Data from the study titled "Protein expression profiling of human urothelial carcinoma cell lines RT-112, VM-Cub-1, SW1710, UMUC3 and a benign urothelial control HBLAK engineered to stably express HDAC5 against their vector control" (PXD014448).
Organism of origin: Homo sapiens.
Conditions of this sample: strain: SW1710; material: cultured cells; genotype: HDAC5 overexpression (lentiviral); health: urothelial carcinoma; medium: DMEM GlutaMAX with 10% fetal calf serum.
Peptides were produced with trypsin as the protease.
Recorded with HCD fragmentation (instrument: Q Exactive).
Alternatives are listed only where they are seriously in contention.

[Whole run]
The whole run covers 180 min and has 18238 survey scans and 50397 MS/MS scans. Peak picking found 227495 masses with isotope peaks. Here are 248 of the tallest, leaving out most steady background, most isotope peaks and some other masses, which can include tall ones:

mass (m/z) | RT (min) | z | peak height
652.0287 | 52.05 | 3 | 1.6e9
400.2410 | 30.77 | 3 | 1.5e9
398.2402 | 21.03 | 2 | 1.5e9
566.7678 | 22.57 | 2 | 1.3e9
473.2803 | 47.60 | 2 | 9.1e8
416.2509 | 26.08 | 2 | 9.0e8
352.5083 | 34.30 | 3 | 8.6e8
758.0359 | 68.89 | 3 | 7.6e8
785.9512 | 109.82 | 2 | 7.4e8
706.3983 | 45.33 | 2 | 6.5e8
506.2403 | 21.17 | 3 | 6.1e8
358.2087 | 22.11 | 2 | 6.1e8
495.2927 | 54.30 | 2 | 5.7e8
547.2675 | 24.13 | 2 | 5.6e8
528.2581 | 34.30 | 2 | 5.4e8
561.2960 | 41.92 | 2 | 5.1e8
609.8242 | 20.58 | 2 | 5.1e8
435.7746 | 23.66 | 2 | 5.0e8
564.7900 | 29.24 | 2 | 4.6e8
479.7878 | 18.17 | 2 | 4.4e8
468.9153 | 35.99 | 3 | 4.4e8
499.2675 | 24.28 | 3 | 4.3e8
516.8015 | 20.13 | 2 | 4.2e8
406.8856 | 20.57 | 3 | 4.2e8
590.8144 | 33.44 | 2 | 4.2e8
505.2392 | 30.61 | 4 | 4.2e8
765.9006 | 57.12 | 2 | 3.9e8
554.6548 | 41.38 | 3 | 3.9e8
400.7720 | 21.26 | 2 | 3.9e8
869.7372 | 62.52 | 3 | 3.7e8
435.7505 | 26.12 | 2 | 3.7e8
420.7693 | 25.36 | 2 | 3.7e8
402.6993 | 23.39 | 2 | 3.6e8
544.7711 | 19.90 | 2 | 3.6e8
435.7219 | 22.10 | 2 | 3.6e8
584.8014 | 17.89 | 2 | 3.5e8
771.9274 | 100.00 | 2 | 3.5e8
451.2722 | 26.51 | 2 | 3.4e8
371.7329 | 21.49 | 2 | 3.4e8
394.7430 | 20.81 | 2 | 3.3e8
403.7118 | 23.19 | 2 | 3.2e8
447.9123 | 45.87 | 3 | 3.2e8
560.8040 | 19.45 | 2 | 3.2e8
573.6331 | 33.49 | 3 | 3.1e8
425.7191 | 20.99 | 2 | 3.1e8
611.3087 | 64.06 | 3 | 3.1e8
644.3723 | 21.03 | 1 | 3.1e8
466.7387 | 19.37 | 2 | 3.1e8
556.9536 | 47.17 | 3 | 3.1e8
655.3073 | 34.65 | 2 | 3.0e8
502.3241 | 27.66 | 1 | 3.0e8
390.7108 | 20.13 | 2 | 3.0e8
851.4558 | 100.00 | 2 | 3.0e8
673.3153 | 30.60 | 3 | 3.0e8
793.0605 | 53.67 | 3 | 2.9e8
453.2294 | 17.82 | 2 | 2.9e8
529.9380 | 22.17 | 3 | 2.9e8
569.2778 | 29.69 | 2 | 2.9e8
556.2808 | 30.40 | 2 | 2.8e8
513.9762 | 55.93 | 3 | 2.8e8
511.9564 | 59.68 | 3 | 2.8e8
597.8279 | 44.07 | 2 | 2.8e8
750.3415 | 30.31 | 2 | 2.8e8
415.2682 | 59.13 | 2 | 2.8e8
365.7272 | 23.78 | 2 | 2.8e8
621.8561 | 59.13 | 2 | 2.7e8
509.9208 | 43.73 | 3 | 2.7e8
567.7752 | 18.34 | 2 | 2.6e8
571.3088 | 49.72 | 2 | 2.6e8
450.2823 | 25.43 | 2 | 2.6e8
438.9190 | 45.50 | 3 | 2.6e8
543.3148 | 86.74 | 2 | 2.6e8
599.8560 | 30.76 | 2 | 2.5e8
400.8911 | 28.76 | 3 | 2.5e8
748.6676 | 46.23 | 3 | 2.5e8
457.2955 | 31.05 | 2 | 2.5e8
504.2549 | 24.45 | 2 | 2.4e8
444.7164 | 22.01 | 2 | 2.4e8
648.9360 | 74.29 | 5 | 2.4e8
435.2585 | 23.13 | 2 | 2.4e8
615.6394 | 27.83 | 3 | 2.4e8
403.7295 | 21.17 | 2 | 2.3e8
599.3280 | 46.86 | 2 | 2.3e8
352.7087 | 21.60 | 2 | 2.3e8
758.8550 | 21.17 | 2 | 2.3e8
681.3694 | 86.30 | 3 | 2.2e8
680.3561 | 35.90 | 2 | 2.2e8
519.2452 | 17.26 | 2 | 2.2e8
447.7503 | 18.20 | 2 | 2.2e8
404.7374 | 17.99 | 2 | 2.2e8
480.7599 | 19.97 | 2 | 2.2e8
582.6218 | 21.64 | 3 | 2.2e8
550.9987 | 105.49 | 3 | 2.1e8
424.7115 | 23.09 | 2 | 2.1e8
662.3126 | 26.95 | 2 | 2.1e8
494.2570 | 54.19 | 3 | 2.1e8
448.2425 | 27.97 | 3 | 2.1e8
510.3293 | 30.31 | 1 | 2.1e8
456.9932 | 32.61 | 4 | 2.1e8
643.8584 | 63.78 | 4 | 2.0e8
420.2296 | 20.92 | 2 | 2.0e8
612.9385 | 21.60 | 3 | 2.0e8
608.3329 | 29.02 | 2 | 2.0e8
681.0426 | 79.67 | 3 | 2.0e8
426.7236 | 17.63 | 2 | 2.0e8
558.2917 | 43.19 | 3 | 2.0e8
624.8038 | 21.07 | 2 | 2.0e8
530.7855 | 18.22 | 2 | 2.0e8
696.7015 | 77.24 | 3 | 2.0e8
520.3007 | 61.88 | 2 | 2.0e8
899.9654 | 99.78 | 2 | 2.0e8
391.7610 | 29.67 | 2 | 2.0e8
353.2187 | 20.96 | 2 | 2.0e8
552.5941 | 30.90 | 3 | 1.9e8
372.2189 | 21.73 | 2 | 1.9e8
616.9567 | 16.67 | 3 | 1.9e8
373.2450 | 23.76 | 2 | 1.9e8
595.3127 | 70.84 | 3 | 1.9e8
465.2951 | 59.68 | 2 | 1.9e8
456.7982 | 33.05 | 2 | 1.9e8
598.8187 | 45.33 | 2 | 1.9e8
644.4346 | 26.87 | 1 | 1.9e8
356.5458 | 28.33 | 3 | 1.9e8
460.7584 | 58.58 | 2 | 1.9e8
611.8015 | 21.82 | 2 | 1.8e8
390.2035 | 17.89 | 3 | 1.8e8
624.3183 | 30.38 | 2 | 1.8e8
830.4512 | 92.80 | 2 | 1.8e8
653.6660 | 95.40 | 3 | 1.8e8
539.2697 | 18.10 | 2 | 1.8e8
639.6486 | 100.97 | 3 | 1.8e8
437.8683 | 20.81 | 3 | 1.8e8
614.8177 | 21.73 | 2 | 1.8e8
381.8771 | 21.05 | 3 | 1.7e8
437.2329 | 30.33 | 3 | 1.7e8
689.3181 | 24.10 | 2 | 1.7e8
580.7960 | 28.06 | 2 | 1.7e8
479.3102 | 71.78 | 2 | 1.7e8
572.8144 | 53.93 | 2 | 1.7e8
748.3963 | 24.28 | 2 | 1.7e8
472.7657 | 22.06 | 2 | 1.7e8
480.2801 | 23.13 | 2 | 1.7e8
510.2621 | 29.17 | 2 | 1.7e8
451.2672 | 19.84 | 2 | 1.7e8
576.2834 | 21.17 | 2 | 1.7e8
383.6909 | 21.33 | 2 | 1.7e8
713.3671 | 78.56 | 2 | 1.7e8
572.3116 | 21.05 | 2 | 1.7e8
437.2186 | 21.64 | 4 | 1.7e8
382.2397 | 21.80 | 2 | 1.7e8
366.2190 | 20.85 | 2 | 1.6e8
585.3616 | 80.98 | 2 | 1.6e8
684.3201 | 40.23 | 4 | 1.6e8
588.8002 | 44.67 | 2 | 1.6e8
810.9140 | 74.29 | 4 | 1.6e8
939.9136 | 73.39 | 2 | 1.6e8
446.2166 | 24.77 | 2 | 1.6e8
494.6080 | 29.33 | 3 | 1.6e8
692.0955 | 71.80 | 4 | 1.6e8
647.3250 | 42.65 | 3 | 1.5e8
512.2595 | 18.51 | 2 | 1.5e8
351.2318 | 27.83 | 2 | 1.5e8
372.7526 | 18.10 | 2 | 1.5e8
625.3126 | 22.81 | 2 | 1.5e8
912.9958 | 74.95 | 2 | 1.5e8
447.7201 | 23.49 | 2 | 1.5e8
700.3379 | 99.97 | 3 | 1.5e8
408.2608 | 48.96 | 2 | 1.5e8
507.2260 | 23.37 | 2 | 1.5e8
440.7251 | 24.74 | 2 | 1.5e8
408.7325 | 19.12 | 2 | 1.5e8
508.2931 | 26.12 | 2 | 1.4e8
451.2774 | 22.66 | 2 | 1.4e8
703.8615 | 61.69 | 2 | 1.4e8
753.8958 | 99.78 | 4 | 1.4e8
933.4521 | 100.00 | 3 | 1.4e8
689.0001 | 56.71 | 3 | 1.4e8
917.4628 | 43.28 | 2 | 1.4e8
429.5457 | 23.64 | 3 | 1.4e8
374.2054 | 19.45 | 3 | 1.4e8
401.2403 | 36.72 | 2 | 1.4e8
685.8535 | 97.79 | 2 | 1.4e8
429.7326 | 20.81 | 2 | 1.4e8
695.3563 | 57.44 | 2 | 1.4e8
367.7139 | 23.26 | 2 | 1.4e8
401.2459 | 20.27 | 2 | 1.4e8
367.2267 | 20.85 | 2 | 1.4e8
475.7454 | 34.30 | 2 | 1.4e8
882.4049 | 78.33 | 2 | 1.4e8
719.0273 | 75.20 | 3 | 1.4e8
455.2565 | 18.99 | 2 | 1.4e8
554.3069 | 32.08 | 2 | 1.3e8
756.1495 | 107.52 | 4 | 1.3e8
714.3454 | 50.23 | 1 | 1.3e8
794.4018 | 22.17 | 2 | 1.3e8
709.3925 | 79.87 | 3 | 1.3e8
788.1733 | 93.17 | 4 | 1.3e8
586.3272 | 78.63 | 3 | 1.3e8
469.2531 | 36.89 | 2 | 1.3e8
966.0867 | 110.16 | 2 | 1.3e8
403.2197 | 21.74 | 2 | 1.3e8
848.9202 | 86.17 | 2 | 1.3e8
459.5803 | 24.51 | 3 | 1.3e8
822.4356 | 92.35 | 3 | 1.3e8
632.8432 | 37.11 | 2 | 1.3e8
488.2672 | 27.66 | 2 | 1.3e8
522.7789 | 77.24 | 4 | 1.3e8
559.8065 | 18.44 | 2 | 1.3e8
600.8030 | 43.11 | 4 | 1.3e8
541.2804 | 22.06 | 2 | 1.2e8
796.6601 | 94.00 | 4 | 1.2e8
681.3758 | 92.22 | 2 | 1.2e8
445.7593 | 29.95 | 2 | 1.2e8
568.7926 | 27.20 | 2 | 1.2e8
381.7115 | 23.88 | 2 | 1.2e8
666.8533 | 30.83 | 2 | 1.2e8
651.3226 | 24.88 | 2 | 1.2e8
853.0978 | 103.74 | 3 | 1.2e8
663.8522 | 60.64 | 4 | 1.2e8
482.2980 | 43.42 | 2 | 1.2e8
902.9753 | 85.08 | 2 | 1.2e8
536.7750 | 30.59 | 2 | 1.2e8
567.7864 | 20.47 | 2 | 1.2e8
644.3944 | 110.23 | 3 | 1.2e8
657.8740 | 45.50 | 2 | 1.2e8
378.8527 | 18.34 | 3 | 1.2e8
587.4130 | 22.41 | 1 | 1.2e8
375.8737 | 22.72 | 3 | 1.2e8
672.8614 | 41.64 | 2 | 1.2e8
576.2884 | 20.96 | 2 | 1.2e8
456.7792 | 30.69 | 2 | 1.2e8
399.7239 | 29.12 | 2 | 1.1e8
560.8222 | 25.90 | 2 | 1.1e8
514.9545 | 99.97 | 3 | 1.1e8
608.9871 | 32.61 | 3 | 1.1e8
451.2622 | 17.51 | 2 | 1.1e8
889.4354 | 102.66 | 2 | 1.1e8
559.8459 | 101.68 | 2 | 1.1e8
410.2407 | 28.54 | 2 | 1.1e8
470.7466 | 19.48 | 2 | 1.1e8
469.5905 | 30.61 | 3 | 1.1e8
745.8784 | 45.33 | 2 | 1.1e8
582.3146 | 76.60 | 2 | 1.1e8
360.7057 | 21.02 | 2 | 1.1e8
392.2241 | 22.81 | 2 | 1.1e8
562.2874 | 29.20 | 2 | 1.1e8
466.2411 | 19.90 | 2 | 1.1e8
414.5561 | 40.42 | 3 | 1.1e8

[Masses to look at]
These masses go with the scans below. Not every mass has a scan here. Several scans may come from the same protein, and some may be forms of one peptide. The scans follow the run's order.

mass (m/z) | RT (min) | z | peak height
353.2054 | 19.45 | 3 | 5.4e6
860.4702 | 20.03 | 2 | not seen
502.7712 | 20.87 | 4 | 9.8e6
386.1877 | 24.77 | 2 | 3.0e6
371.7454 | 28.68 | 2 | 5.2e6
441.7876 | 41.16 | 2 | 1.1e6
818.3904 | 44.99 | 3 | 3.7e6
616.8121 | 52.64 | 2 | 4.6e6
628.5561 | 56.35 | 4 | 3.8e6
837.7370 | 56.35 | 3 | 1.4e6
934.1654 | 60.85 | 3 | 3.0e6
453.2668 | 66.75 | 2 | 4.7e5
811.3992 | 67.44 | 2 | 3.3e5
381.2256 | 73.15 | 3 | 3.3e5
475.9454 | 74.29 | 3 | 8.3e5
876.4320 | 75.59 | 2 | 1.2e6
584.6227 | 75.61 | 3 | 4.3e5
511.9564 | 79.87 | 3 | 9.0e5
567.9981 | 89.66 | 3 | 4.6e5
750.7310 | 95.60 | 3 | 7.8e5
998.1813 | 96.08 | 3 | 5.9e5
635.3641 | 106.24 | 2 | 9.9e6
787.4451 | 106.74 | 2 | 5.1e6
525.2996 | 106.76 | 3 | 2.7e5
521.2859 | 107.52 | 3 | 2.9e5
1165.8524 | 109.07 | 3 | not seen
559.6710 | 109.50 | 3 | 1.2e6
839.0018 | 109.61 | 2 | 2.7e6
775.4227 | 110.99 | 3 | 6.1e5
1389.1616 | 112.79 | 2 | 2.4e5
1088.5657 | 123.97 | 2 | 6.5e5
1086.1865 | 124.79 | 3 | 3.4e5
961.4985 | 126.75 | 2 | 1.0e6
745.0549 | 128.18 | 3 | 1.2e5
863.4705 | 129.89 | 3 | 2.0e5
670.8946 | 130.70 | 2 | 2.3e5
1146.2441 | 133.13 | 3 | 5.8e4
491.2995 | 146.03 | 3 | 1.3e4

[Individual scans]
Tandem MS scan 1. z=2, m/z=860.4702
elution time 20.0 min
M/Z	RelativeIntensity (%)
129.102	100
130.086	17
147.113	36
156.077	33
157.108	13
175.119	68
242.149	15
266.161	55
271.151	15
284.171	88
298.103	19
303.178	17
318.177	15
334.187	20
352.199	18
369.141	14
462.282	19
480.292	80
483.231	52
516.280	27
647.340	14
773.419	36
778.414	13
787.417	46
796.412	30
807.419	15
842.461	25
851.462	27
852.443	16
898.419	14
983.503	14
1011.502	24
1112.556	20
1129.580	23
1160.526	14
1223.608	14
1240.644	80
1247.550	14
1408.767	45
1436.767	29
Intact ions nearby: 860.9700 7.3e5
Match: RNPDTQWITKPVHK
Confidence in the match: confident, 99%
From: Large ribosomal subunit protein eL15 (RPL15, P61313)
Fragment annotation:
- y1-H2O+, 129.102
- y1-NH3+, 130.086
- y1+, 147.113
- y2-H2O+, 266.161
- b2+, 271.151
- y2+, 284.171
- internal PVH, 334.187
- y4-H2O+, 462.282
- y4+, 480.292
- b4+, 483.231
- y13-H2O++, 773.419
- b13-H2O++, 778.414
- b13++, 787.417
- precursor-H2O++, 851.462
- b7+, 898.419
- a8+, 983.503
- b8+, 1011.502
- b9+, 1112.556
- b10-NH3+, 1223.608
- b10+, 1240.644
- a12+, 1408.767
- b12+, 1436.767

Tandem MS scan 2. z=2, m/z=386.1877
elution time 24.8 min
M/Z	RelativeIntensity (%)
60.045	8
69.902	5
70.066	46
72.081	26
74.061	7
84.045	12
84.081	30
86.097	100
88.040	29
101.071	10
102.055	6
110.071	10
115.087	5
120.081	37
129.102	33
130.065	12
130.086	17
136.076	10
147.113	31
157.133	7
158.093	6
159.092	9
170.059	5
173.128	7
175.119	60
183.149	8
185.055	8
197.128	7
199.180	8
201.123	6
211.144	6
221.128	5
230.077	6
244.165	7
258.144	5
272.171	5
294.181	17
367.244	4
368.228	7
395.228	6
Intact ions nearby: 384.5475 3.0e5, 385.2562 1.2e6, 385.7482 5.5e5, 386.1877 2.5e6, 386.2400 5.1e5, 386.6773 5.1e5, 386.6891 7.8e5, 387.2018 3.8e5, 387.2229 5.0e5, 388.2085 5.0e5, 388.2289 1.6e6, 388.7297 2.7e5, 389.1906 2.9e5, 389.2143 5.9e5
Match: no confident match

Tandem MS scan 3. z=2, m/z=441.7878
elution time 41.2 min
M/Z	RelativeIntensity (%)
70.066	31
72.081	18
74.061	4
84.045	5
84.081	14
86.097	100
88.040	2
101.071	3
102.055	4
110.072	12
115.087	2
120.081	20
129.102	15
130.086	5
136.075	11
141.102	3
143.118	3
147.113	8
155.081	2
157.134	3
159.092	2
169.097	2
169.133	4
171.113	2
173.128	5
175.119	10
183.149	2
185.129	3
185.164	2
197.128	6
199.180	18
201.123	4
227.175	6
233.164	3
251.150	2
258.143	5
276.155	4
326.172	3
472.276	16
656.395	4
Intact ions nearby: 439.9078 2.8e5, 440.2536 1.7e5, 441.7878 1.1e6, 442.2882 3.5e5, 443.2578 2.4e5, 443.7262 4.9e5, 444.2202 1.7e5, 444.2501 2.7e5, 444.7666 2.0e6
Match: LLAIPVEK
Confidence in the match: confident, 98%
From: WD repeat and HMG-box DNA-binding protein 1 (WDHD1, O75717)
Fragment annotation:
- P immonium, 70.066
- V immonium, 72.081
- E-H2O immonium, 84.045
- K-NH3 immonium, 84.081
- L/I immonium, 86.097
- E immonium, 102.055
- y1-H2O+, 129.102
- y1-NH3+, 130.086
- y1+, 147.113
- internal LA-CO, 157.134
- internal PV-CO, 169.133
- internal LA, 185.129
- internal PV, 197.128
- a2+, 199.180
- b2+, 227.175
- y2-H2O+, 258.143
- y2+, 276.155
- internal PVE, 326.172
- y4+, 472.276
- y6+, 656.395

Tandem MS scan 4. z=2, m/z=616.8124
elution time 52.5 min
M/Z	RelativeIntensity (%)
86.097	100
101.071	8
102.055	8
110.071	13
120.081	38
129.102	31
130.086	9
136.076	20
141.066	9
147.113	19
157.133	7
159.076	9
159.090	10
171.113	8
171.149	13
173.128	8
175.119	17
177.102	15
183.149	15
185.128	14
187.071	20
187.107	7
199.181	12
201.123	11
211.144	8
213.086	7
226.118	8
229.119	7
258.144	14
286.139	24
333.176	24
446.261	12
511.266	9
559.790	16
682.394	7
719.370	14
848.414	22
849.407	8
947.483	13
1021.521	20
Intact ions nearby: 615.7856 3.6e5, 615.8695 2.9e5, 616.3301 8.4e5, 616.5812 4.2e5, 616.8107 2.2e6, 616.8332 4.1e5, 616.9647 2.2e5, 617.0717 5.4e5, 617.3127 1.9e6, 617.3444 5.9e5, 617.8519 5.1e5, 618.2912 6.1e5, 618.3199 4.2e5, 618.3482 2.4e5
Match: ADVVESWIGEK
Confidence in the match: confident, 99%
From: Spectrin alpha chain, non-erythrocytic 1 (SPTAN1, Q13813)
Fragment annotation:
- L/I immonium, 86.097
- E immonium, 102.055
- y1-H2O+, 129.102
- y1-NH3+, 130.086
- y1+, 147.113
- a2+, 159.076
- W immonium, 159.090
- internal IG, 171.113
- b2+, 187.071
- internal VE-CO, 201.123
- internal VE, 229.119
- a3+, 258.144
- b3+, 286.139
- y3+, 333.176
- y4+, 446.261
- y6+, 719.370
- y7+, 848.414
- y8+, 947.483

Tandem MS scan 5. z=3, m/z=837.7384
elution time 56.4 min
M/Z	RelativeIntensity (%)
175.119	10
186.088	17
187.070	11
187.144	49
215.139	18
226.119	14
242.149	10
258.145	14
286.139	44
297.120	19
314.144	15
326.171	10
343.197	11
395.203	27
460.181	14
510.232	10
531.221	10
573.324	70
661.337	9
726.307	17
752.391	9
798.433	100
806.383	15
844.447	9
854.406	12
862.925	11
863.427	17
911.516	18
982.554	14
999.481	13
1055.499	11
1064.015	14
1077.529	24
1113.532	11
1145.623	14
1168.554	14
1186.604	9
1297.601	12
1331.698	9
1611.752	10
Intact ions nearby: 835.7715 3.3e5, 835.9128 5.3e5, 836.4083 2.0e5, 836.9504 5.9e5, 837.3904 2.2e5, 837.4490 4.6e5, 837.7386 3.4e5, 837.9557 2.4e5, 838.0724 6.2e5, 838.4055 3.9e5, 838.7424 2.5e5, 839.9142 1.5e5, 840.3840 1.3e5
Relative to scan 4, the neutral mass is about 1278.58 Da heavier. The peaks in common include scan 4's b2+ and b3+. Shifted by that mass: scan 4's y3+ to 1611.752 (y14+ here).
Match: ADVVESWIGEKENSLKTDDYGR
Confidence in the match: confident, 99%
From: Spectrin alpha chain, non-erythrocytic 1 (SPTAN1, Q13813)
Fragment annotation:
- y1+, 175.119
- b2+, 187.070
- a3+, 258.145
- b3+, 286.139
- y3+, 395.203
- y4+, 510.232
- y6+, 726.307
- y14++, 806.383
- y7+, 854.406
- y15++, 862.925
- y15++ isotope, 863.427
- y17++, 999.481
- y18-NH3++, 1055.499
- y18++, 1064.015
- y19++, 1113.532
- y10+, 1168.554
- y11+, 1297.601
- y14+, 1611.752

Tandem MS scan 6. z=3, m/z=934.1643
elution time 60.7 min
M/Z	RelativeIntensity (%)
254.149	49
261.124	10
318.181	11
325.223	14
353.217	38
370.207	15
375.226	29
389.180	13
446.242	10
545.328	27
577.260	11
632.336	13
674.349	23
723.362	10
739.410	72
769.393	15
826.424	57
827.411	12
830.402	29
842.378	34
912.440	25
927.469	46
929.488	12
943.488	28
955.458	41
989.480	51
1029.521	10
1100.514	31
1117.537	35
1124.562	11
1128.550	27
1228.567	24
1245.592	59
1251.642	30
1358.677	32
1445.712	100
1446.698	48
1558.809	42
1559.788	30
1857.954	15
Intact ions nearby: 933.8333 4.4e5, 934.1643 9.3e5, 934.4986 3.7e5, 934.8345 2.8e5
Match: GLKPGVVYEGQLISIQQYGHQEVTR isolated at M+1
Confidence in the match: tentative, 55%
Also possible: GLKPGVVYEGQ[Deamidated]LISIQQYGHQEVTR, doubtful, 30%; other, doubtful, 15%
The 1 Da shift has two readings: isotope or deamidation.
From: Fibronectin (FN1, P02751)
Fragment annotation (best match):
- internal PGV, 254.149
- internal PGVV, 353.217
- internal IQQ, 370.207
- y5+, 632.336
- y12++, 723.362
- y6+, 769.393
- y7+, 826.424
- y8+, 989.480
- y9-NH3+, 1100.514
- y9+, 1117.537
- y19++, 1124.562
- y10-NH3+, 1228.567
- y10+, 1245.592
- y11+, 1358.677
- y12+, 1445.712
- y13+, 1558.809

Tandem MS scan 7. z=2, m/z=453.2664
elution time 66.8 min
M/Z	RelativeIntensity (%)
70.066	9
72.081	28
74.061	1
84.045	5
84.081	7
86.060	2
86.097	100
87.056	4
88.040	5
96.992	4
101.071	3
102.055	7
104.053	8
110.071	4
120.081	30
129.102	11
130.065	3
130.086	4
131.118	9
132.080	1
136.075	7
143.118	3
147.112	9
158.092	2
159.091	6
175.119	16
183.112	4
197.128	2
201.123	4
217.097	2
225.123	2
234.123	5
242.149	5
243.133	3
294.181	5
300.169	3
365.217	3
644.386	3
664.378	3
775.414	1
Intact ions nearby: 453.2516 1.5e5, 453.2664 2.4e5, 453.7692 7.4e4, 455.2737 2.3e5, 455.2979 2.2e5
Match: LQLWAFK
Confidence in the match: fairly confident, 90%
From: FH1/FH2 domain-containing protein 1 (FHOD1, Q9Y613)
Fragment annotation:
- Q-NH3 immonium, 84.045
- K-NH3 immonium, 84.081
- L/I immonium, 86.097
- Q immonium, 101.071
- F immonium, 120.081
- y1-H2O+, 129.102
- y1-NH3+, 130.086
- y1+, 147.112
- W immonium, 159.091
- b2-NH3+, 225.123
- b2+, 242.149
- y2+, 294.181
- internal LW, 300.169
- y3+, 365.217
- y5+, 664.378
- y6-NH3+, 775.414

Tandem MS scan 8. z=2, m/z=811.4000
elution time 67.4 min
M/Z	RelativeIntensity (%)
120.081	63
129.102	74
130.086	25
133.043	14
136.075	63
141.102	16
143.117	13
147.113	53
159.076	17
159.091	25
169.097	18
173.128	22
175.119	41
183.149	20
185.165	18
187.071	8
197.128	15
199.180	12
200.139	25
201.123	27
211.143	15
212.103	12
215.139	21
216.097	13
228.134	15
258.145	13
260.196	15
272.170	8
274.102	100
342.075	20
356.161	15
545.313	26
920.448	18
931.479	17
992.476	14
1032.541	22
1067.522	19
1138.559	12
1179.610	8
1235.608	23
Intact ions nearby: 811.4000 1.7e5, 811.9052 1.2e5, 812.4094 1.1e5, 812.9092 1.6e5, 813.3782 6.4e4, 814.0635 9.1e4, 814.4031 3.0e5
Match: TGDLPAFGEC[Carbamidomethyl]VGIASK
Confidence in the match: fairly confident, 90%
From: Talin-2 (TLN2, Q9Y4G6)
Fragment annotation:
- F immonium, 120.081
- y1-H2O+, 129.102
- y1-NH3+, 130.086
- C(cam) immonium, 133.043
- y1+, 147.113
- b2+, 159.076
- b3+, 274.102
- y9+, 920.448
- y10+, 1067.522
- y11+, 1138.559
- y12+, 1235.608

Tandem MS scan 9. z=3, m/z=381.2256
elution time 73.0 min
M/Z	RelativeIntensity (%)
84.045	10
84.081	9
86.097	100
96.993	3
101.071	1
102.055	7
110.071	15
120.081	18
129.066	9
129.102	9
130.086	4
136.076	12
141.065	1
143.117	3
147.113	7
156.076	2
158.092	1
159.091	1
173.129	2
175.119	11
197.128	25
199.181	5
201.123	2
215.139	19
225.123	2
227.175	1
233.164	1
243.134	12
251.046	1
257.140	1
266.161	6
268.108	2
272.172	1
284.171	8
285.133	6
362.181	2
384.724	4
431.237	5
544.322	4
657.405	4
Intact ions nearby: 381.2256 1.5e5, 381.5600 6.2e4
Match: EIIELLFHK
Confidence in the match: confident, 99%
From: Guanine nucleotide exchange factor VAV2 (VAV2, P52735)
Fragment annotation:
- E-H2O immonium, 84.045
- K-NH3 immonium, 84.081
- L/I immonium, 86.097
- a1+, 102.055
- H immonium, 110.071
- F immonium, 120.081
- y1-H2O+, 129.102
- y1-NH3+, 130.086
- y1+, 147.113
- internal II-CO, 199.181
- a2+, 215.139
- b2-H2O+, 225.123
- internal II, 227.175
- b2+, 243.134
- internal FH-CO, 257.140
- y2-H2O+, 266.161
- y2+, 284.171
- internal FH, 285.133
- y6-H2O++, 384.724
- y3+, 431.237
- y4+, 544.322
- y5+, 657.405

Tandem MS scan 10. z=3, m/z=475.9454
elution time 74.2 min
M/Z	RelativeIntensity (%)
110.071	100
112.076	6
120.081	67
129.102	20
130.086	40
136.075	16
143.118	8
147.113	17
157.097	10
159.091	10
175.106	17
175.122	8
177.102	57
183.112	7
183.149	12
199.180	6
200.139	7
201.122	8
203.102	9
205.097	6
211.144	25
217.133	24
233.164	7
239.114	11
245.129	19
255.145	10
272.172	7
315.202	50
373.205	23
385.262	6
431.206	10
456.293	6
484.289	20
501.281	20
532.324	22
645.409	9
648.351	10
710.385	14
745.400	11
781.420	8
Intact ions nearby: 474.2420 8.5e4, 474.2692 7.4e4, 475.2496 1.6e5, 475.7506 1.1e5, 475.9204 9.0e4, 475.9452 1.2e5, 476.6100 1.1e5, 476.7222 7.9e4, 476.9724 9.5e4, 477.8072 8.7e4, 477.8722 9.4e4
Match: RDIVPEALFLPR
Confidence in the match: confident, 99%
From: Cadherin-6 (CDH6, P55285)
Fragment annotation:
- F immonium, 120.081
- y1+, 175.122
- y2-NH3+, 255.145
- y2+, 272.172
- y3+, 385.262
- a4+, 456.293
- b4+, 484.289
- y4+, 532.324
- y5+, 645.409
- b6+, 710.385
- b7+, 781.420

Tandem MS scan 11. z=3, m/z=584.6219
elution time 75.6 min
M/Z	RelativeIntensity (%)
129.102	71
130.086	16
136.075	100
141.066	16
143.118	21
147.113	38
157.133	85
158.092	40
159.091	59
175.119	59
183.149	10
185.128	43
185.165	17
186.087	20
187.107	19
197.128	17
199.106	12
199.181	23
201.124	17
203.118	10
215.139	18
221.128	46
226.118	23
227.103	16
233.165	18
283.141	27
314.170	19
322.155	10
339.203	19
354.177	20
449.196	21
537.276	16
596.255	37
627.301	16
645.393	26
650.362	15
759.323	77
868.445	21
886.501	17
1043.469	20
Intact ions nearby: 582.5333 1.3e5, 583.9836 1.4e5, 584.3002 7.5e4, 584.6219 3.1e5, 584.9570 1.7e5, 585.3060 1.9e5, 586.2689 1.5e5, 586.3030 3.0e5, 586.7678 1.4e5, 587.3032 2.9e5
Match: AIELNPANAVYFC[Carbamidomethyl]NR
Confidence in the match: confident, 99%
From: Small glutamine-rich tetratricopeptide repeat-containing protein alpha (SGTA, O43765)
Fragment annotation:
- Y immonium, 136.075
- a2+, 157.133
- y1-NH3+, 158.092
- y1+, 175.119
- b2+, 185.128
- internal AN, 186.087
- internal NPA, 283.141
- b3+, 314.170
- internal PANA, 354.177
- y3+, 449.196
- y4+, 596.255
- y5+, 759.323
- y8+, 1043.469

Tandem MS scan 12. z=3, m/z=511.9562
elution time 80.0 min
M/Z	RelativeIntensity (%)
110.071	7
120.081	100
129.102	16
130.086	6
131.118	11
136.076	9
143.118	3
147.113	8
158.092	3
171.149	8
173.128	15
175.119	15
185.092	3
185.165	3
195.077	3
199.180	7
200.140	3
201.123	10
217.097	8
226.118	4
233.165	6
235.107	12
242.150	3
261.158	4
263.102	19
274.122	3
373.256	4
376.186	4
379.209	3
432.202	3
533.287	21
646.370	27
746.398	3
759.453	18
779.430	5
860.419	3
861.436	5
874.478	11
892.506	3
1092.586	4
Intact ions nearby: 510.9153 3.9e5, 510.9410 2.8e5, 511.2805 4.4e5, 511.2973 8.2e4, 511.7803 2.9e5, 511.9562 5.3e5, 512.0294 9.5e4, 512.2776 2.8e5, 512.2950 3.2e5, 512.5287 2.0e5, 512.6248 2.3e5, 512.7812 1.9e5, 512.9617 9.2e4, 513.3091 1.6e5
Match: LQSLEAIEKDFLK
Confidence in the match: fairly confident, 90%
From: Filamin A-interacting protein 1-like (FILIP1L, Q4L180)
Fragment annotation:
- F immonium, 120.081
- y1-H2O+, 129.102
- y1-NH3+, 130.086
- y1+, 147.113
- b2+, 242.150
- internal DFL, 376.186
- y6+, 779.430
- y7+, 892.506
- y9+, 1092.586

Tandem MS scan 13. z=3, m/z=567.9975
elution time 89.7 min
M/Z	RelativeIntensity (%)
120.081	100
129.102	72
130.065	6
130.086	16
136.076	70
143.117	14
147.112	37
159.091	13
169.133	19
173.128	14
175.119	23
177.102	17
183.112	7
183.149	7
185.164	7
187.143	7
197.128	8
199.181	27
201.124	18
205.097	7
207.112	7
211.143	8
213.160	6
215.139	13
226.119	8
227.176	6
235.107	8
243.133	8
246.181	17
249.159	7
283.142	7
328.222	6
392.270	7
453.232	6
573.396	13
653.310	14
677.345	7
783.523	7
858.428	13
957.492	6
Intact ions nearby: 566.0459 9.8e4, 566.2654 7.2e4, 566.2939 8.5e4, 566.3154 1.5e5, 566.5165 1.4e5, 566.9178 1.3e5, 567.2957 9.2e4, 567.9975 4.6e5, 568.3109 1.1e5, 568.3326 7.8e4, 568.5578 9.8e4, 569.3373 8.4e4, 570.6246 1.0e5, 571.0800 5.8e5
Match: KIYIGDDNPLTLIVK
Confidence in the match: fairly confident, 90%
From: Integrin alpha-V (ITGAV, P06756)
Fragment annotation:
- y1-H2O+, 129.102
- y1-NH3+, 130.086
- Y immonium, 136.076
- y1+, 147.112
- y2+, 246.181
- internal LTL, 328.222
- y7++, 392.270
- y5+, 573.396

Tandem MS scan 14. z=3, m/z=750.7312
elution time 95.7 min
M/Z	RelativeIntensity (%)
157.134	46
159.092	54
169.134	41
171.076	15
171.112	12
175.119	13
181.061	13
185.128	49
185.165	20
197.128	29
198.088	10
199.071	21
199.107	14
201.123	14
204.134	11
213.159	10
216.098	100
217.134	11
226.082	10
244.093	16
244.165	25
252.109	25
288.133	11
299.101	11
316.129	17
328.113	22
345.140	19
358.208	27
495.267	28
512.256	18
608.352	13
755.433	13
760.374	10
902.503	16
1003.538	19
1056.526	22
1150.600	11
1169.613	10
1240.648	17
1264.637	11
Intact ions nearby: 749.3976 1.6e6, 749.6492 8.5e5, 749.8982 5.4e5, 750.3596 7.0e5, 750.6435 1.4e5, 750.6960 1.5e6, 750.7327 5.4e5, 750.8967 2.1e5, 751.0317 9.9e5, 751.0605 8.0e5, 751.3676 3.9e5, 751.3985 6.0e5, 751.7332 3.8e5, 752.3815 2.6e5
Match: ALAPTWEQLALGLEH[Carbamidomethyl]SETVK
Confidence in the match: doubtful, 20%
Also possible: ALAPTWEQLALGLEHSETVK[Carbamidomethyl], doubtful, 15%; other, leaning, 65%
Positional isomers that this scan does not fully resolve.
From: Thioredoxin domain-containing protein 5 (TXNDC5, Q8NBS9), if the peptide is right
Fragment annotation (best match):
- a2+, 157.134
- W immonium, 159.092
- b2+, 185.128
- y9+, 1056.526
- y10+, 1169.613
- y11+, 1240.648

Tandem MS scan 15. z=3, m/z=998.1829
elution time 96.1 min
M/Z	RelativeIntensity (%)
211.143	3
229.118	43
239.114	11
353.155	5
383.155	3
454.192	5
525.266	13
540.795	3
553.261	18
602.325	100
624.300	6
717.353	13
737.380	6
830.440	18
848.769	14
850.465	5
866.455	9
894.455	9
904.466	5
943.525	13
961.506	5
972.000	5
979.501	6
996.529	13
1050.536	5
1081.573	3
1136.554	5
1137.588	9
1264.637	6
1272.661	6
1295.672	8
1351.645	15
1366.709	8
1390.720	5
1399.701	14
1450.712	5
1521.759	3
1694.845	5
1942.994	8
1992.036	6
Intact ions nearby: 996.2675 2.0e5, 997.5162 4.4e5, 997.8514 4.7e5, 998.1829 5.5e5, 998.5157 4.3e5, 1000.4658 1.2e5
Match: unknown

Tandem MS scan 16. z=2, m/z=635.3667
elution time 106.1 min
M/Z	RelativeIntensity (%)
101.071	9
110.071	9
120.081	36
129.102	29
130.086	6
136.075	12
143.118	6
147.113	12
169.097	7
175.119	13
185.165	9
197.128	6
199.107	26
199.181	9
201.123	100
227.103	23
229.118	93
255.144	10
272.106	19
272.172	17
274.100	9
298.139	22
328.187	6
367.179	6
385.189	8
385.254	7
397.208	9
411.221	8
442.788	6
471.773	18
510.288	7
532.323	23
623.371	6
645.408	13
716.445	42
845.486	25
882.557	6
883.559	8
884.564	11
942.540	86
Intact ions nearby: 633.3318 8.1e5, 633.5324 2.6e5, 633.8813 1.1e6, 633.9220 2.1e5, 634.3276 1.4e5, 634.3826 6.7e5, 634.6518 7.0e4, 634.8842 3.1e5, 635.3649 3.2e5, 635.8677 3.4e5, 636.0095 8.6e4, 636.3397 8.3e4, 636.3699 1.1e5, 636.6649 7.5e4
Against scan 10, the neutral mass is about 156.10 Da lighter. Shared peaks include that scan's y1+, y2+, y3+, y4+ and y5+. Moved by the same mass: scan 10's b4+ to 328.187 (b3+ here).
Match: DIVPEALFLPR
Confidence in the match: confident, 99%
From: Cadherin-6 (CDH6, P55285)
Fragment annotation:
- F immonium, 120.081
- y1+, 175.119
- internal VP, 197.128
- internal PE-CO, 199.107
- a2+, 201.123
- internal PE, 227.103
- b2+, 229.118
- y2-NH3+, 255.144
- y2+, 272.172
- internal PEA, 298.139
- b3+, 328.187
- y3+, 385.254
- internal VPEA, 397.208
- internal PEAL, 411.221
- y8++, 471.773
- y4+, 532.323
- y5+, 645.408
- y6+, 716.445
- y7+, 845.486
- y8+, 942.540

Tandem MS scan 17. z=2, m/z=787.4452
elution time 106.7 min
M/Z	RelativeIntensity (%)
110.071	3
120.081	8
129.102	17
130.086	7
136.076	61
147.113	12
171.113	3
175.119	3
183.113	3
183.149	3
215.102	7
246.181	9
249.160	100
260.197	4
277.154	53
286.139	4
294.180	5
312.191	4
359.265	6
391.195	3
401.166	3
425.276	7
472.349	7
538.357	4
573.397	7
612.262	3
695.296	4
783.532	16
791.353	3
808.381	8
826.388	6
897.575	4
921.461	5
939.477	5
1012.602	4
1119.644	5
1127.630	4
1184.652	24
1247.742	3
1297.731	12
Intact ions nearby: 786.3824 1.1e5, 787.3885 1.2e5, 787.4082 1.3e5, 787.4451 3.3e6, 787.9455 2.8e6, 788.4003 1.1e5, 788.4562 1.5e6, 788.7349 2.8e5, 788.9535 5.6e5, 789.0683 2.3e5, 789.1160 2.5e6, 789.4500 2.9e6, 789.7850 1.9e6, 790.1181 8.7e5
Against scan 13, this peptide measures about 128.09 Da lighter. Shared peaks include scan 13's y1+, y2+ and y5+.
Match: IYIGDDNPLTLIVK
Confidence in the match: confident, 99%
From: Integrin alpha-V (ITGAV, P06756)
Fragment annotation:
- y1-H2O+, 129.102
- y1-NH3+, 130.086
- Y immonium, 136.076
- y1+, 147.113
- internal IG, 171.113
- y2+, 246.181
- a2+, 249.160
- b2+, 277.154
- internal IGD, 286.139
- internal PLT-H2O, 294.180
- internal PLT, 312.191
- y3+, 359.265
- internal IGDD, 401.166
- internal PLTL, 425.276
- y4+, 472.349
- internal PLTLI, 538.357
- y5+, 573.397
- y7+, 783.532
- b7+, 791.353
- y8+, 897.575
- y9+, 1012.602
- y10+, 1127.630
- y11+, 1184.652
- y12+, 1297.731

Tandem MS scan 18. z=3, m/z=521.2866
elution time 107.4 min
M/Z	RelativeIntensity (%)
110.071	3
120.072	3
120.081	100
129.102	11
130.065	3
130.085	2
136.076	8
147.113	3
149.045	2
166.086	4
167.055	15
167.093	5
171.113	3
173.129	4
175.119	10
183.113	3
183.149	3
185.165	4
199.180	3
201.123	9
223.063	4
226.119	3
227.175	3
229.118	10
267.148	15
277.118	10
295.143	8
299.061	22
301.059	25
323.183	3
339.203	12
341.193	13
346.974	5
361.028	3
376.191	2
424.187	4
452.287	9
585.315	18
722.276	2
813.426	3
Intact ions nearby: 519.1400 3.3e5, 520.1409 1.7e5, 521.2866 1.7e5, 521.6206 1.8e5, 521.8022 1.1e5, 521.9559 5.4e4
Match: FFEVILIDPFH[Carbamidomethyl]K
Confidence in the match: fairly confident, 90%
From: Large ribosomal subunit protein eL15 (RPL15, P61313)
Fragment annotation:
- H immonium, 110.071
- F immonium, 120.081
- y1-H2O+, 129.102
- y1-NH3+, 130.085
- y1+, 147.113
- internal IL-CO, 199.180
- internal EV-CO, 201.123
- internal IL, 227.175
- internal EV, 229.118
- a2+, 267.148
- internal FE, 277.118
- b2+, 295.143
- y2-H2O+, 323.183
- y2+, 341.193
- b3+, 424.187
- y4+, 585.315
- y6+, 813.426

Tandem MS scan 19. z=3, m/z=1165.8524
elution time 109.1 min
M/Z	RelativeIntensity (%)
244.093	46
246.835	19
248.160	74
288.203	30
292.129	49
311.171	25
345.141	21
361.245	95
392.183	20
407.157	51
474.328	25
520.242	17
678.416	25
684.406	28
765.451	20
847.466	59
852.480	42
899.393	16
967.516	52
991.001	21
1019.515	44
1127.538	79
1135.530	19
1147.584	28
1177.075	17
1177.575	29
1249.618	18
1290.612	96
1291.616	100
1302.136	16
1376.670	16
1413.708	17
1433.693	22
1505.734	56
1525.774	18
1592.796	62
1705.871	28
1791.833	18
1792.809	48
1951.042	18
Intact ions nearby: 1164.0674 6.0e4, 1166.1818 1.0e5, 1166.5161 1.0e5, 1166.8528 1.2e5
Match: DIYQDYTQDSFSIQDGNSQYC[Carbamidomethyl]DSSGFILTK
Confidence in the match: fairly confident, 90%
From: NF-kappa-B-repressing factor (NKRF, O15226)
Fragment annotation:
- y2+, 248.160
- internal SGF, 292.129
- internal TQD, 345.141
- y3+, 361.245
- b3+, 392.183
- internal YQD, 407.157
- y4+, 474.328
- b4+, 520.242
- y6+, 678.416
- y7+, 765.451
- y8+, 852.480
- b7+, 899.393
- y9+, 967.516
- y10+, 1127.538
- y11+, 1290.612
- y11+ isotope, 1291.616

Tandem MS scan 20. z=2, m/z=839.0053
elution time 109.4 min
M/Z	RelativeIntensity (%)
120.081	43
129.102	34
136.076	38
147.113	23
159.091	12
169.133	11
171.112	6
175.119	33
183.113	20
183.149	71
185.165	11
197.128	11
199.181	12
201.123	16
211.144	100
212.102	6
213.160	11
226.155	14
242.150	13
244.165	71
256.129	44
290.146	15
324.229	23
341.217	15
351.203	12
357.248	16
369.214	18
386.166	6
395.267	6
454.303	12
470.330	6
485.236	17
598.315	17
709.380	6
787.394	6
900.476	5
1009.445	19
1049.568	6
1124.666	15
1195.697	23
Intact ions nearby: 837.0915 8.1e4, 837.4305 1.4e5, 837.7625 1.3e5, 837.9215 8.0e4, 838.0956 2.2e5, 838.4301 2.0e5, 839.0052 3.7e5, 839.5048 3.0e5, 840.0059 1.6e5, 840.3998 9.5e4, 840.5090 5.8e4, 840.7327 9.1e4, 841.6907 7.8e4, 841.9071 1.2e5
Match: SAPLIADQAVLQLLPK
Confidence in the match: confident, 99%
From: Neutral cholesterol ester hydrolase 1 (NCEH1, Q6PIU2)
Fragment annotation:
- y1-H2O+, 129.102
- y1+, 147.113
- y2-H2O+, 226.155
- y2+, 244.165
- b3+, 256.129
- internal PLI, 324.229
- a4+, 341.217
- b4-H2O+, 351.203
- y3+, 357.248
- b4+, 369.214
- internal ADQA, 386.166
- internal APLI, 395.267
- internal VLQL, 454.303
- y4+, 470.330
- y10+, 1124.666
- y11+, 1195.697

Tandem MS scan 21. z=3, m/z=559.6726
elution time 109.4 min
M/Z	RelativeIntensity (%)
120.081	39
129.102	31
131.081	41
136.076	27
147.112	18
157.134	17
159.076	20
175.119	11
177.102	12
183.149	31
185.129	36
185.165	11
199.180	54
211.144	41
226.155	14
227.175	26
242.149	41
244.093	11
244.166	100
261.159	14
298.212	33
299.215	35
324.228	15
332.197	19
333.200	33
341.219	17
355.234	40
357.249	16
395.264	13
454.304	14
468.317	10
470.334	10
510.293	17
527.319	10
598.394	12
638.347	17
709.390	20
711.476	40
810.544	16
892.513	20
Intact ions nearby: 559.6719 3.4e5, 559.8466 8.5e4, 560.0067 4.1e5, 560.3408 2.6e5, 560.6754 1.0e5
The same neutral mass as scan 20, in a different charge state and at about the same time. Shared peaks include that scan's y1+, y2+, y3+ and y4+.
Match: SAPLIADQAVLQLLPK
Confidence in the match: confident, 99%
From: Neutral cholesterol ester hydrolase 1 (NCEH1, Q6PIU2)
Fragment annotation:
- y1-H2O+, 129.102
- a2+, 131.081
- y1+, 147.112
- b2+, 159.076
- y2-H2O+, 226.155
- y2+, 244.166
- internal LIA, 298.212
- internal PLI, 324.228
- internal VLQ, 341.219
- internal LQL, 355.234
- y3+, 357.249
- internal APLI, 395.264
- internal VLQL, 454.304
- internal LQLL, 468.317
- y4+, 470.334
- internal PLIAD, 510.293
- y5+, 598.394
- internal PLIADQ, 638.347
- y6+, 711.476
- y7+, 810.544

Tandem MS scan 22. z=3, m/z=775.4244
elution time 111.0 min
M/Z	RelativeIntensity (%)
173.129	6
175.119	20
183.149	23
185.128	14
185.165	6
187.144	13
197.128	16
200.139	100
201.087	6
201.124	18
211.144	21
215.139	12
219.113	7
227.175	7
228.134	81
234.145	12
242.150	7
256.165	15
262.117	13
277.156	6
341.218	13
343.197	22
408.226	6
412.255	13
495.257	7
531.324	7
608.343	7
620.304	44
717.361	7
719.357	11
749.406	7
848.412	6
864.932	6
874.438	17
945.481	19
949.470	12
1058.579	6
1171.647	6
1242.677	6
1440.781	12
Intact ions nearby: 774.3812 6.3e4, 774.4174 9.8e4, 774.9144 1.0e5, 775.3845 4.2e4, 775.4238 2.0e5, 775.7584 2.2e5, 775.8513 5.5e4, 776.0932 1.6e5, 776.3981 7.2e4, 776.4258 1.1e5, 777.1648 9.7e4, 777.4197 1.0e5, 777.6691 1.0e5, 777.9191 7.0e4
Match: [Carbamidomethyl]-GLIAAIC[Carbamidomethyl]AGPTALLAHEIGFGSK
Confidence in the match: leaning, 75%
Also possible: other, doubtful, 25%
From: Parkinson disease protein 7 (PARK7, Q99497), if the peptide is right
Fragment annotation:
- internal IA, 185.128
- a2+, 200.139
- internal LI, 227.175
- b2+, 228.134
- y2+, 234.145
- internal IAA, 256.165
- internal GFG, 262.117
- b3+, 341.218
- b4+, 412.255
- y5+, 495.257
- y6+, 608.343
- y15++, 749.406
- y17++, 864.932
- y8+, 874.438
- y9+, 945.481
- y11+, 1171.647
- y12+, 1242.677
- y14+, 1440.781

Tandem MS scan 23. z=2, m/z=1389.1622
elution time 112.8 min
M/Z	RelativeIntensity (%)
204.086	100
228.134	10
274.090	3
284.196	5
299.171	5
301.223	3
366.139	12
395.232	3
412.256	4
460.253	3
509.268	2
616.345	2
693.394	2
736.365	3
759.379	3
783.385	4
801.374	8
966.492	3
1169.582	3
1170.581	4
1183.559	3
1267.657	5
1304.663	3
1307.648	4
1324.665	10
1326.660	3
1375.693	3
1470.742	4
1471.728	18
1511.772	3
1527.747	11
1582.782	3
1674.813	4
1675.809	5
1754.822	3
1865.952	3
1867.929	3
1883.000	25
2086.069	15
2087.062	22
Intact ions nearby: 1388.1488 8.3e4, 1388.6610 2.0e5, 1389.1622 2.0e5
Match: IAVQFGPGFSWIAN[Glycan:HexNAc2Hex3]FTK isolated at M+2
Confidence in the match: fairly confident, 90%
From: Lysosome-associated membrane glycoprotein 2 (LAMP2, P13473)
Fragment annotation:
- oxonium HexNAc, 204.086
- internal VQ, 228.134
- b3+, 284.196
- internal AVQ, 299.171
- oxonium HexHexNAc, 366.139
- y3+, 395.232
- b4+, 412.256
- y4+, 509.268
- b6+, 616.345
- y6+, 693.394
- y13++, 736.365
- y8+, 966.492
- y10+, 1170.581
- y11+, 1267.657
- y12-NH3+, 1307.648
- y12+, 1324.665
- b14-H2O+, 1470.742
- y13+, 1471.728
- y14-NH3+, 1582.782
- Y0+, 1883.000
- Y1+, 2086.069
- Y1+ isotope, 2087.062

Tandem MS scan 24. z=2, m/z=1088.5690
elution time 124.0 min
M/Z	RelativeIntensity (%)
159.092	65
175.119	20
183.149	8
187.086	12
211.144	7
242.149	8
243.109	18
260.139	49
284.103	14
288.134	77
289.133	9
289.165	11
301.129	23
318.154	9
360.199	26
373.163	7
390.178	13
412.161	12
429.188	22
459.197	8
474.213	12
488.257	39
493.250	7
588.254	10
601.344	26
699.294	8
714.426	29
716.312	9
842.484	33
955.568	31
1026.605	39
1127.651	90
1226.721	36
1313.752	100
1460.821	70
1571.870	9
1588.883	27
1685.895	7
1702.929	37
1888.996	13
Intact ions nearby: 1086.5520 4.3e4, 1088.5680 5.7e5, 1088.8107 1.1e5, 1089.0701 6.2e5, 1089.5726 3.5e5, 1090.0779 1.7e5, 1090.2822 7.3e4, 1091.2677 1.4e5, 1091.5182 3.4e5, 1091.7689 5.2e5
Match: TWWNQFSVTALQLLQANR
Confidence in the match: confident, 99%
From: Synaptic vesicle membrane protein VAT-1 homolog (VAT1, Q99536)
Fragment annotation:
- W immonium, 159.092
- y1+, 175.119
- internal LQ, 242.149
- internal NQ, 243.109
- a2+, 260.139
- b2+, 288.134
- y2+, 289.165
- internal WN, 301.129
- y3+, 360.199
- internal WW, 373.163
- internal NQF, 390.178
- internal WNQ, 429.188
- b3+, 474.213
- y4+, 488.257
- b4+, 588.254
- y5+, 601.344
- b5-NH3+, 699.294
- y6+, 714.426
- b5+, 716.312
- y7+, 842.484
- y8+, 955.568
- y9+, 1026.605
- y10+, 1127.651
- y11+, 1226.721
- y12+, 1313.752
- y13+, 1460.821
- y14+, 1588.883
- y15-NH3+, 1685.895
- y15+, 1702.929
- y16+, 1888.996

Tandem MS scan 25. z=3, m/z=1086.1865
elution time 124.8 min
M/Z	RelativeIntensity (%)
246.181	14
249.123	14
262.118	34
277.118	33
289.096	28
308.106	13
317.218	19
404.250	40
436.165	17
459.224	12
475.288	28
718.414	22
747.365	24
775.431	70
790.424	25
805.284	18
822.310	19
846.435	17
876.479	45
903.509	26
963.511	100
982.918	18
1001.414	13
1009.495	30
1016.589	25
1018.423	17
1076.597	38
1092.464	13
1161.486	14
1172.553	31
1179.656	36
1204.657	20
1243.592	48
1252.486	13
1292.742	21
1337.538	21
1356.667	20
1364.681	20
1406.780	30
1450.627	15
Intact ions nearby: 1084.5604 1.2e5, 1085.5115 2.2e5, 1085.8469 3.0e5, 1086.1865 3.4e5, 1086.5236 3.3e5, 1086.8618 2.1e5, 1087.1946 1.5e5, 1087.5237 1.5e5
Match: C[Pyro-carbamidomethyl]TASEETDHSDLLGTLHNLYLITFNPVGR
Confidence in the match: doubtful, 30%
Also possible: other, leaning, 70%
From: Protein virilizer homolog (VIRMA, Q69YN4), if the peptide is right
Fragment annotation:
- y7+, 790.424
- y8+, 903.509
- b18++, 982.918
- y9+, 1016.589
- y10+, 1179.656
- y11+, 1292.742
- y12+, 1406.780

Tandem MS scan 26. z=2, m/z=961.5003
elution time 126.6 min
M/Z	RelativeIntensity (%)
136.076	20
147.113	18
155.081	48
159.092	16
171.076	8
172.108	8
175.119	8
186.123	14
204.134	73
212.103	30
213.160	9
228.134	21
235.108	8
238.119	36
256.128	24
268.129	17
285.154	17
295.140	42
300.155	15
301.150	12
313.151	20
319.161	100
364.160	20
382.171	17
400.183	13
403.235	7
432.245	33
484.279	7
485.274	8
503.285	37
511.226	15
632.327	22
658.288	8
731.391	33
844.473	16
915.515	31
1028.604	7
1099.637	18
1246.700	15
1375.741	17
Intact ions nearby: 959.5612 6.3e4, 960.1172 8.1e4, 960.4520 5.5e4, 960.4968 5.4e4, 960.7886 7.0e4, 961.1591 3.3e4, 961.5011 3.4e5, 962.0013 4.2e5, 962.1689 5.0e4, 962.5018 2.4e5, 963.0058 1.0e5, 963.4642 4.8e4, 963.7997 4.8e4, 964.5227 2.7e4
Match: GPGTSFEFALAIVEALN[Deamidated]GK
Confidence in the match: confident, 99%
From: Parkinson disease protein 7 (PARK7, Q99497)
Fragment annotation:
- y1+, 147.113
- b2+, 155.081
- y2-H2O+, 186.123
- y2+, 204.134
- b3+, 212.103
- internal IV, 213.160
- internal SF, 235.108
- internal PGT-H2O, 238.119
- internal PGT, 256.128
- a4+, 285.154
- b4-H2O+, 295.140
- internal VEA, 300.155
- y3-H2O+, 301.150
- b4+, 313.151
- y3+, 319.161
- b5-H2O+, 382.171
- b5+, 400.183
- internal FALA, 403.235
- y4+, 432.245
- y5+, 503.285
- y6+, 632.327
- b7-H2O+, 658.288
- y7+, 731.391
- y8+, 844.473
- y9+, 915.515
- y10+, 1028.604
- y11+, 1099.637
- y12+, 1246.700
- y13+, 1375.741

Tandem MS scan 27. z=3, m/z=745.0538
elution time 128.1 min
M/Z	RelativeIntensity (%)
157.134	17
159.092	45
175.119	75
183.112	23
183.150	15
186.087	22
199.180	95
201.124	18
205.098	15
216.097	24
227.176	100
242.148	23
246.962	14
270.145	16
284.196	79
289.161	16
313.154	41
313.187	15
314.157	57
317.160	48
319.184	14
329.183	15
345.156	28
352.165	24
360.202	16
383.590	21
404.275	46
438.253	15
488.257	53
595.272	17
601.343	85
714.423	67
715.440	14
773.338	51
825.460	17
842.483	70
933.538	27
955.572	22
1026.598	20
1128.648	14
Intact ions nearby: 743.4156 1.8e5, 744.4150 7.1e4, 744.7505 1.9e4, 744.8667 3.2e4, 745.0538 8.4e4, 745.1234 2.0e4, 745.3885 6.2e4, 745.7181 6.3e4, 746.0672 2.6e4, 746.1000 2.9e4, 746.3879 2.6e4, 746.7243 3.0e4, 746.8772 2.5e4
Compared with scan 24, the neutral mass is about 57.02 Da heavier. Recurring here: that scan's y2+, y3+, y4+, y5+, y6+, y7+, y8+ and y9+. Moved by the same mass: that scan's b2+ to 345.156, b5+ to 773.338.
Match: [Carbamidomethyl]-TWWNQFSVTALQLLQANR
Confidence in the match: leaning, 70%
Also possible: other, doubtful, 30%
From: Synaptic vesicle membrane protein VAT-1 homolog (VAT1, Q99536), if the peptide is right
Fragment annotation:
- W immonium, 159.092
- y1+, 175.119
- internal VT-H2O, 183.112
- internal AN, 186.087
- internal LL-CO, 199.180
- internal VT, 201.124
- internal LL, 227.176
- internal LQ, 242.148
- y2+, 289.161
- internal ALQ, 313.187
- a2+, 317.160
- b2+, 345.156
- y3+, 360.202
- y4+, 488.257
- y5+, 601.343
- y6+, 714.423
- b5+, 773.338
- y7-NH3+, 825.460
- y7+, 842.483
- y8+, 955.572
- y9+, 1026.598

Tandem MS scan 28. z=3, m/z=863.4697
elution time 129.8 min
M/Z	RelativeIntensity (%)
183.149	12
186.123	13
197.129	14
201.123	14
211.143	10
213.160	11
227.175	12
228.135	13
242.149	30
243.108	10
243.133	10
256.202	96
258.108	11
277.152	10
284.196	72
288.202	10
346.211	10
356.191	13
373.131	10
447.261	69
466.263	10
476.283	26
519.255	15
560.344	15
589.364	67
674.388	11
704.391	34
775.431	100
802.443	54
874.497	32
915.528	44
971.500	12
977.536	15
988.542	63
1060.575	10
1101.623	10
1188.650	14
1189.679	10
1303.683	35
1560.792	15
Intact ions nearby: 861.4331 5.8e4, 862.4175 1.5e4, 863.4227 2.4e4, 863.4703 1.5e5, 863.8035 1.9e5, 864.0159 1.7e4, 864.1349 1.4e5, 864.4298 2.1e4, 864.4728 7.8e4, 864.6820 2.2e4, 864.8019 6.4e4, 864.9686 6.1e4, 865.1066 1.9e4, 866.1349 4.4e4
Match: [Carbamidomethyl]-IIYLNQLLQEDSLNVADLTSLR
Confidence in the match: leaning, 75%
Also possible: other, doubtful, 25%
From: Proteasome activator complex subunit 2 (PSME2, Q9UL46), if the peptide is right
Fragment annotation:
- internal SL, 201.123
- internal LL, 227.175
- internal LN, 228.135
- internal QL, 242.149
- internal NQ, 243.108
- a2+, 256.202
- internal QE, 258.108
- internal IY, 277.152
- b2+, 284.196
- y2+, 288.202
- internal LNQ, 356.191
- b3+, 447.261
- y4+, 476.283
- internal YLNQ, 519.255
- b4+, 560.344
- y5+, 589.364
- b5+, 674.388
- y6+, 704.391
- y7+, 775.431
- b6+, 802.443
- y8+, 874.497
- b7+, 915.528
- y9-NH3+, 971.500
- y9+, 988.542
- y10+, 1101.623
- y11+, 1188.650
- y12+, 1303.683
- y14+, 1560.792

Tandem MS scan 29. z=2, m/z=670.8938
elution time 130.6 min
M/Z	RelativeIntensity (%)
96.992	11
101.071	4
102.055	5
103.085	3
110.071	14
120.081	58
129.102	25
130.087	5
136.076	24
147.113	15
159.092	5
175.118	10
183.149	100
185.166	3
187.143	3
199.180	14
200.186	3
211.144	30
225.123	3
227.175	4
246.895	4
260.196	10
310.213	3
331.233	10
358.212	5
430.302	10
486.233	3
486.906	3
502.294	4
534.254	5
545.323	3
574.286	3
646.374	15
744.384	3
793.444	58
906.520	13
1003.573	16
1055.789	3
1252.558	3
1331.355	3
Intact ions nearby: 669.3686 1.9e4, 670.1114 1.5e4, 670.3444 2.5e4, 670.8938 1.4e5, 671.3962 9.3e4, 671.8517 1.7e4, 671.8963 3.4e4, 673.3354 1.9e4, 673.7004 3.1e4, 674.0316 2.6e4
Match: [Gln->pyro-Glu]-QLIPIFTDVALK
Confidence in the match: confident, 99%
From: General transcription factor 3C polypeptide 4 (GTF3C4, Q9UKN8)
Fragment annotation:
- Q immonium, 101.071
- F immonium, 120.081
- y1-H2O+, 129.102
- y1-NH3+, 130.087
- y1+, 147.113
- internal IP-CO, 183.149
- internal LI-CO, 199.180
- internal LI-CO isotope, 200.186
- internal IP, 211.144
- b2+, 225.123
- internal LI, 227.175
- y2+, 260.196
- a3+, 310.213
- y3+, 331.233
- internal PIF, 358.212
- y4+, 430.302
- y9++, 502.294
- y5+, 545.323
- internal PIFTD, 574.286
- y6+, 646.374
- y7+, 793.444
- y8+, 906.520
- y9+, 1003.573

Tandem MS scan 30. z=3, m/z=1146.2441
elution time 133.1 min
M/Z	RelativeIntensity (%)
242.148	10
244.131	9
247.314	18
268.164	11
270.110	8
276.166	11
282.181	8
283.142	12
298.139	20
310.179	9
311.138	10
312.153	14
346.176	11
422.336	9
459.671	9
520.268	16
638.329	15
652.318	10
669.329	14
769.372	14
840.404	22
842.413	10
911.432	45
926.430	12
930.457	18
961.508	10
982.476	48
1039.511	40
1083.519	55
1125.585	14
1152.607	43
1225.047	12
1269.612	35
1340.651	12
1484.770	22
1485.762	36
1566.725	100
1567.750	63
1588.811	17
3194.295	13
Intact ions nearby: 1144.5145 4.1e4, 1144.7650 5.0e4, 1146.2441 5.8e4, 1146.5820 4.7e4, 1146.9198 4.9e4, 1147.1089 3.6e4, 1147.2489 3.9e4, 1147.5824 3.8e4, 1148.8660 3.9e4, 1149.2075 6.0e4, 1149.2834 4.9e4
Match: IIPALSNWEQILYVTEPEAWTAAAMYQATR
Confidence in the match: fairly confident, 90%
From: Bystin (BYSL, Q13895)
Fragment annotation:
- internal QI, 242.148
- internal TAA, 244.131
- y2+, 276.166
- internal IPA, 282.181
- internal PEA, 298.139
- y5+, 638.329
- y6+, 769.372
- y7+, 840.404
- y8+, 911.432
- y9+, 982.476
- y10+, 1083.519
- b10+, 1152.607
- y11+, 1269.612
- y12+, 1340.651
- y14+, 1566.725

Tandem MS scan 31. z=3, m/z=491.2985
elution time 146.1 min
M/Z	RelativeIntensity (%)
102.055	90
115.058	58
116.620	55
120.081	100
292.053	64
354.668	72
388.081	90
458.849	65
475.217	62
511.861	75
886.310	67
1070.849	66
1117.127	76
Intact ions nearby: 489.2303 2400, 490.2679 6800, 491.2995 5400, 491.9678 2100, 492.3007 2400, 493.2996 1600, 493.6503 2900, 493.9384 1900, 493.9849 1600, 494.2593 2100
Match: no confident match

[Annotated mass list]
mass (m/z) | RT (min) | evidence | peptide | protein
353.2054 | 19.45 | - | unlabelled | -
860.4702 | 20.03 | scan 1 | RNPDTQWITKPVHK | RPL15
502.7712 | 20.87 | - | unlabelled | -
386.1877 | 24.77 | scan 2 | unlabelled | -
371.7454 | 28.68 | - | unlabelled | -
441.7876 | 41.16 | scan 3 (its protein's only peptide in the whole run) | LLAIPVEK | WDHD1 (rests on one peptide)
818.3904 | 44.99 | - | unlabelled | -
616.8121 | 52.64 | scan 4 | ADVVESWIGEK | SPTAN1
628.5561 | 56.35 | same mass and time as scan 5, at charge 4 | ADVVESWIGEKENSLKTDDYGR | SPTAN1
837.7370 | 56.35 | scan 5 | ADVVESWIGEKENSLKTDDYGR | SPTAN1
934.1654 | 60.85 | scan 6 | GLKPGVVYEGQLISIQQYGHQEVTR isolated at M+1 (uncertain) | FN1
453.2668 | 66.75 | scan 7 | LQLWAFK | FHOD1
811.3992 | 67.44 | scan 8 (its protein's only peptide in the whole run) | TGDLPAFGEC[Carbamidomethyl]VGIASK | TLN2 (rests on one peptide)
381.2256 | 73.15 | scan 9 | EIIELLFHK | VAV2
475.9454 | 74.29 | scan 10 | RDIVPEALFLPR | CDH6
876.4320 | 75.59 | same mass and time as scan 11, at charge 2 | AIELNPANAVYFC[Carbamidomethyl]NR | SGTA
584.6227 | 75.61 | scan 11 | AIELNPANAVYFC[Carbamidomethyl]NR | SGTA
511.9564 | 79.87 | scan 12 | LQSLEAIEKDFLK | FILIP1L
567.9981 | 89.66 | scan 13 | KIYIGDDNPLTLIVK | ITGAV
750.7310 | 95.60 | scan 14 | ALAPTWEQLALGLEH[Carbamidomethyl]SETVK (only a guess) | TXNDC5, if the peptide is right
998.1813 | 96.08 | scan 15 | unlabelled | -
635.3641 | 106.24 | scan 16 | DIVPEALFLPR | CDH6
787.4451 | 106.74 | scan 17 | IYIGDDNPLTLIVK | ITGAV
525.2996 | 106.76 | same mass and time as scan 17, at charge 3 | IYIGDDNPLTLIVK | ITGAV
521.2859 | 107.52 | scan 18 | FFEVILIDPFH[Carbamidomethyl]K | RPL15
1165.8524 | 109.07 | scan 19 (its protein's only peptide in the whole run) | DIYQDYTQDSFSIQDGNSQYC[Carbamidomethyl]DSSGFILTK | NKRF (rests on one peptide)
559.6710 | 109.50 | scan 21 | SAPLIADQAVLQLLPK | NCEH1
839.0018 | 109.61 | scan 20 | SAPLIADQAVLQLLPK | NCEH1
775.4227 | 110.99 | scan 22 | [Carbamidomethyl]-GLIAAIC[Carbamidomethyl]AGPTALLAHEIGFGSK (uncertain) | PARK7, if the peptide is right
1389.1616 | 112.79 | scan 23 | IAVQFGPGFSWIAN[Glycan:HexNAc2Hex3]FTK isolated at M+2 | LAMP2
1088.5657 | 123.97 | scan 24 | TWWNQFSVTALQLLQANR | VAT1
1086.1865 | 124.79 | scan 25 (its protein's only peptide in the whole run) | C[Pyro-carbamidomethyl]TASEETDHSDLLGTLHNLYLITFNPVGR (only a guess) | VIRMA, if the peptide is right (rests on one peptide)
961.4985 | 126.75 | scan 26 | GPGTSFEFALAIVEALN[Deamidated]GK | PARK7
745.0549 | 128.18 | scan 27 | [Carbamidomethyl]-TWWNQFSVTALQLLQANR (uncertain) | VAT1, if the peptide is right
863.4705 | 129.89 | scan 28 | [Carbamidomethyl]-IIYLNQLLQEDSLNVADLTSLR (uncertain) | PSME2, if the peptide is right
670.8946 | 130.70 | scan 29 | [Gln->pyro-Glu]-QLIPIFTDVALK | GTF3C4
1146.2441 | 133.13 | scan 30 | IIPALSNWEQILYVTEPEAWTAAAMYQATR | BYSL
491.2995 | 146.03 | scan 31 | unlabelled | -

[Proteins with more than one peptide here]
- Scans 1 and 18: 2 peptides of Large ribosomal subunit protein eL15 (RPL15, P61313). These scans cover residues 129-140 and 144-157 of its 204 residues.
- Scans 4 and 5: 2 peptides of Spectrin alpha chain, non-erythrocytic 1 (SPTAN1, Q13813). These scans cover residues 1985-2006 of its 2472 residues.
- Scans 10 and 16: 2 peptides of Cadherin-6 (CDH6, P55285). These scans cover residues 690-701 of its 790 residues.
- Scans 13 and 17: 2 peptides of Integrin alpha-V (ITGAV, P06756). These scans cover residues 646-660 of its 1048 residues.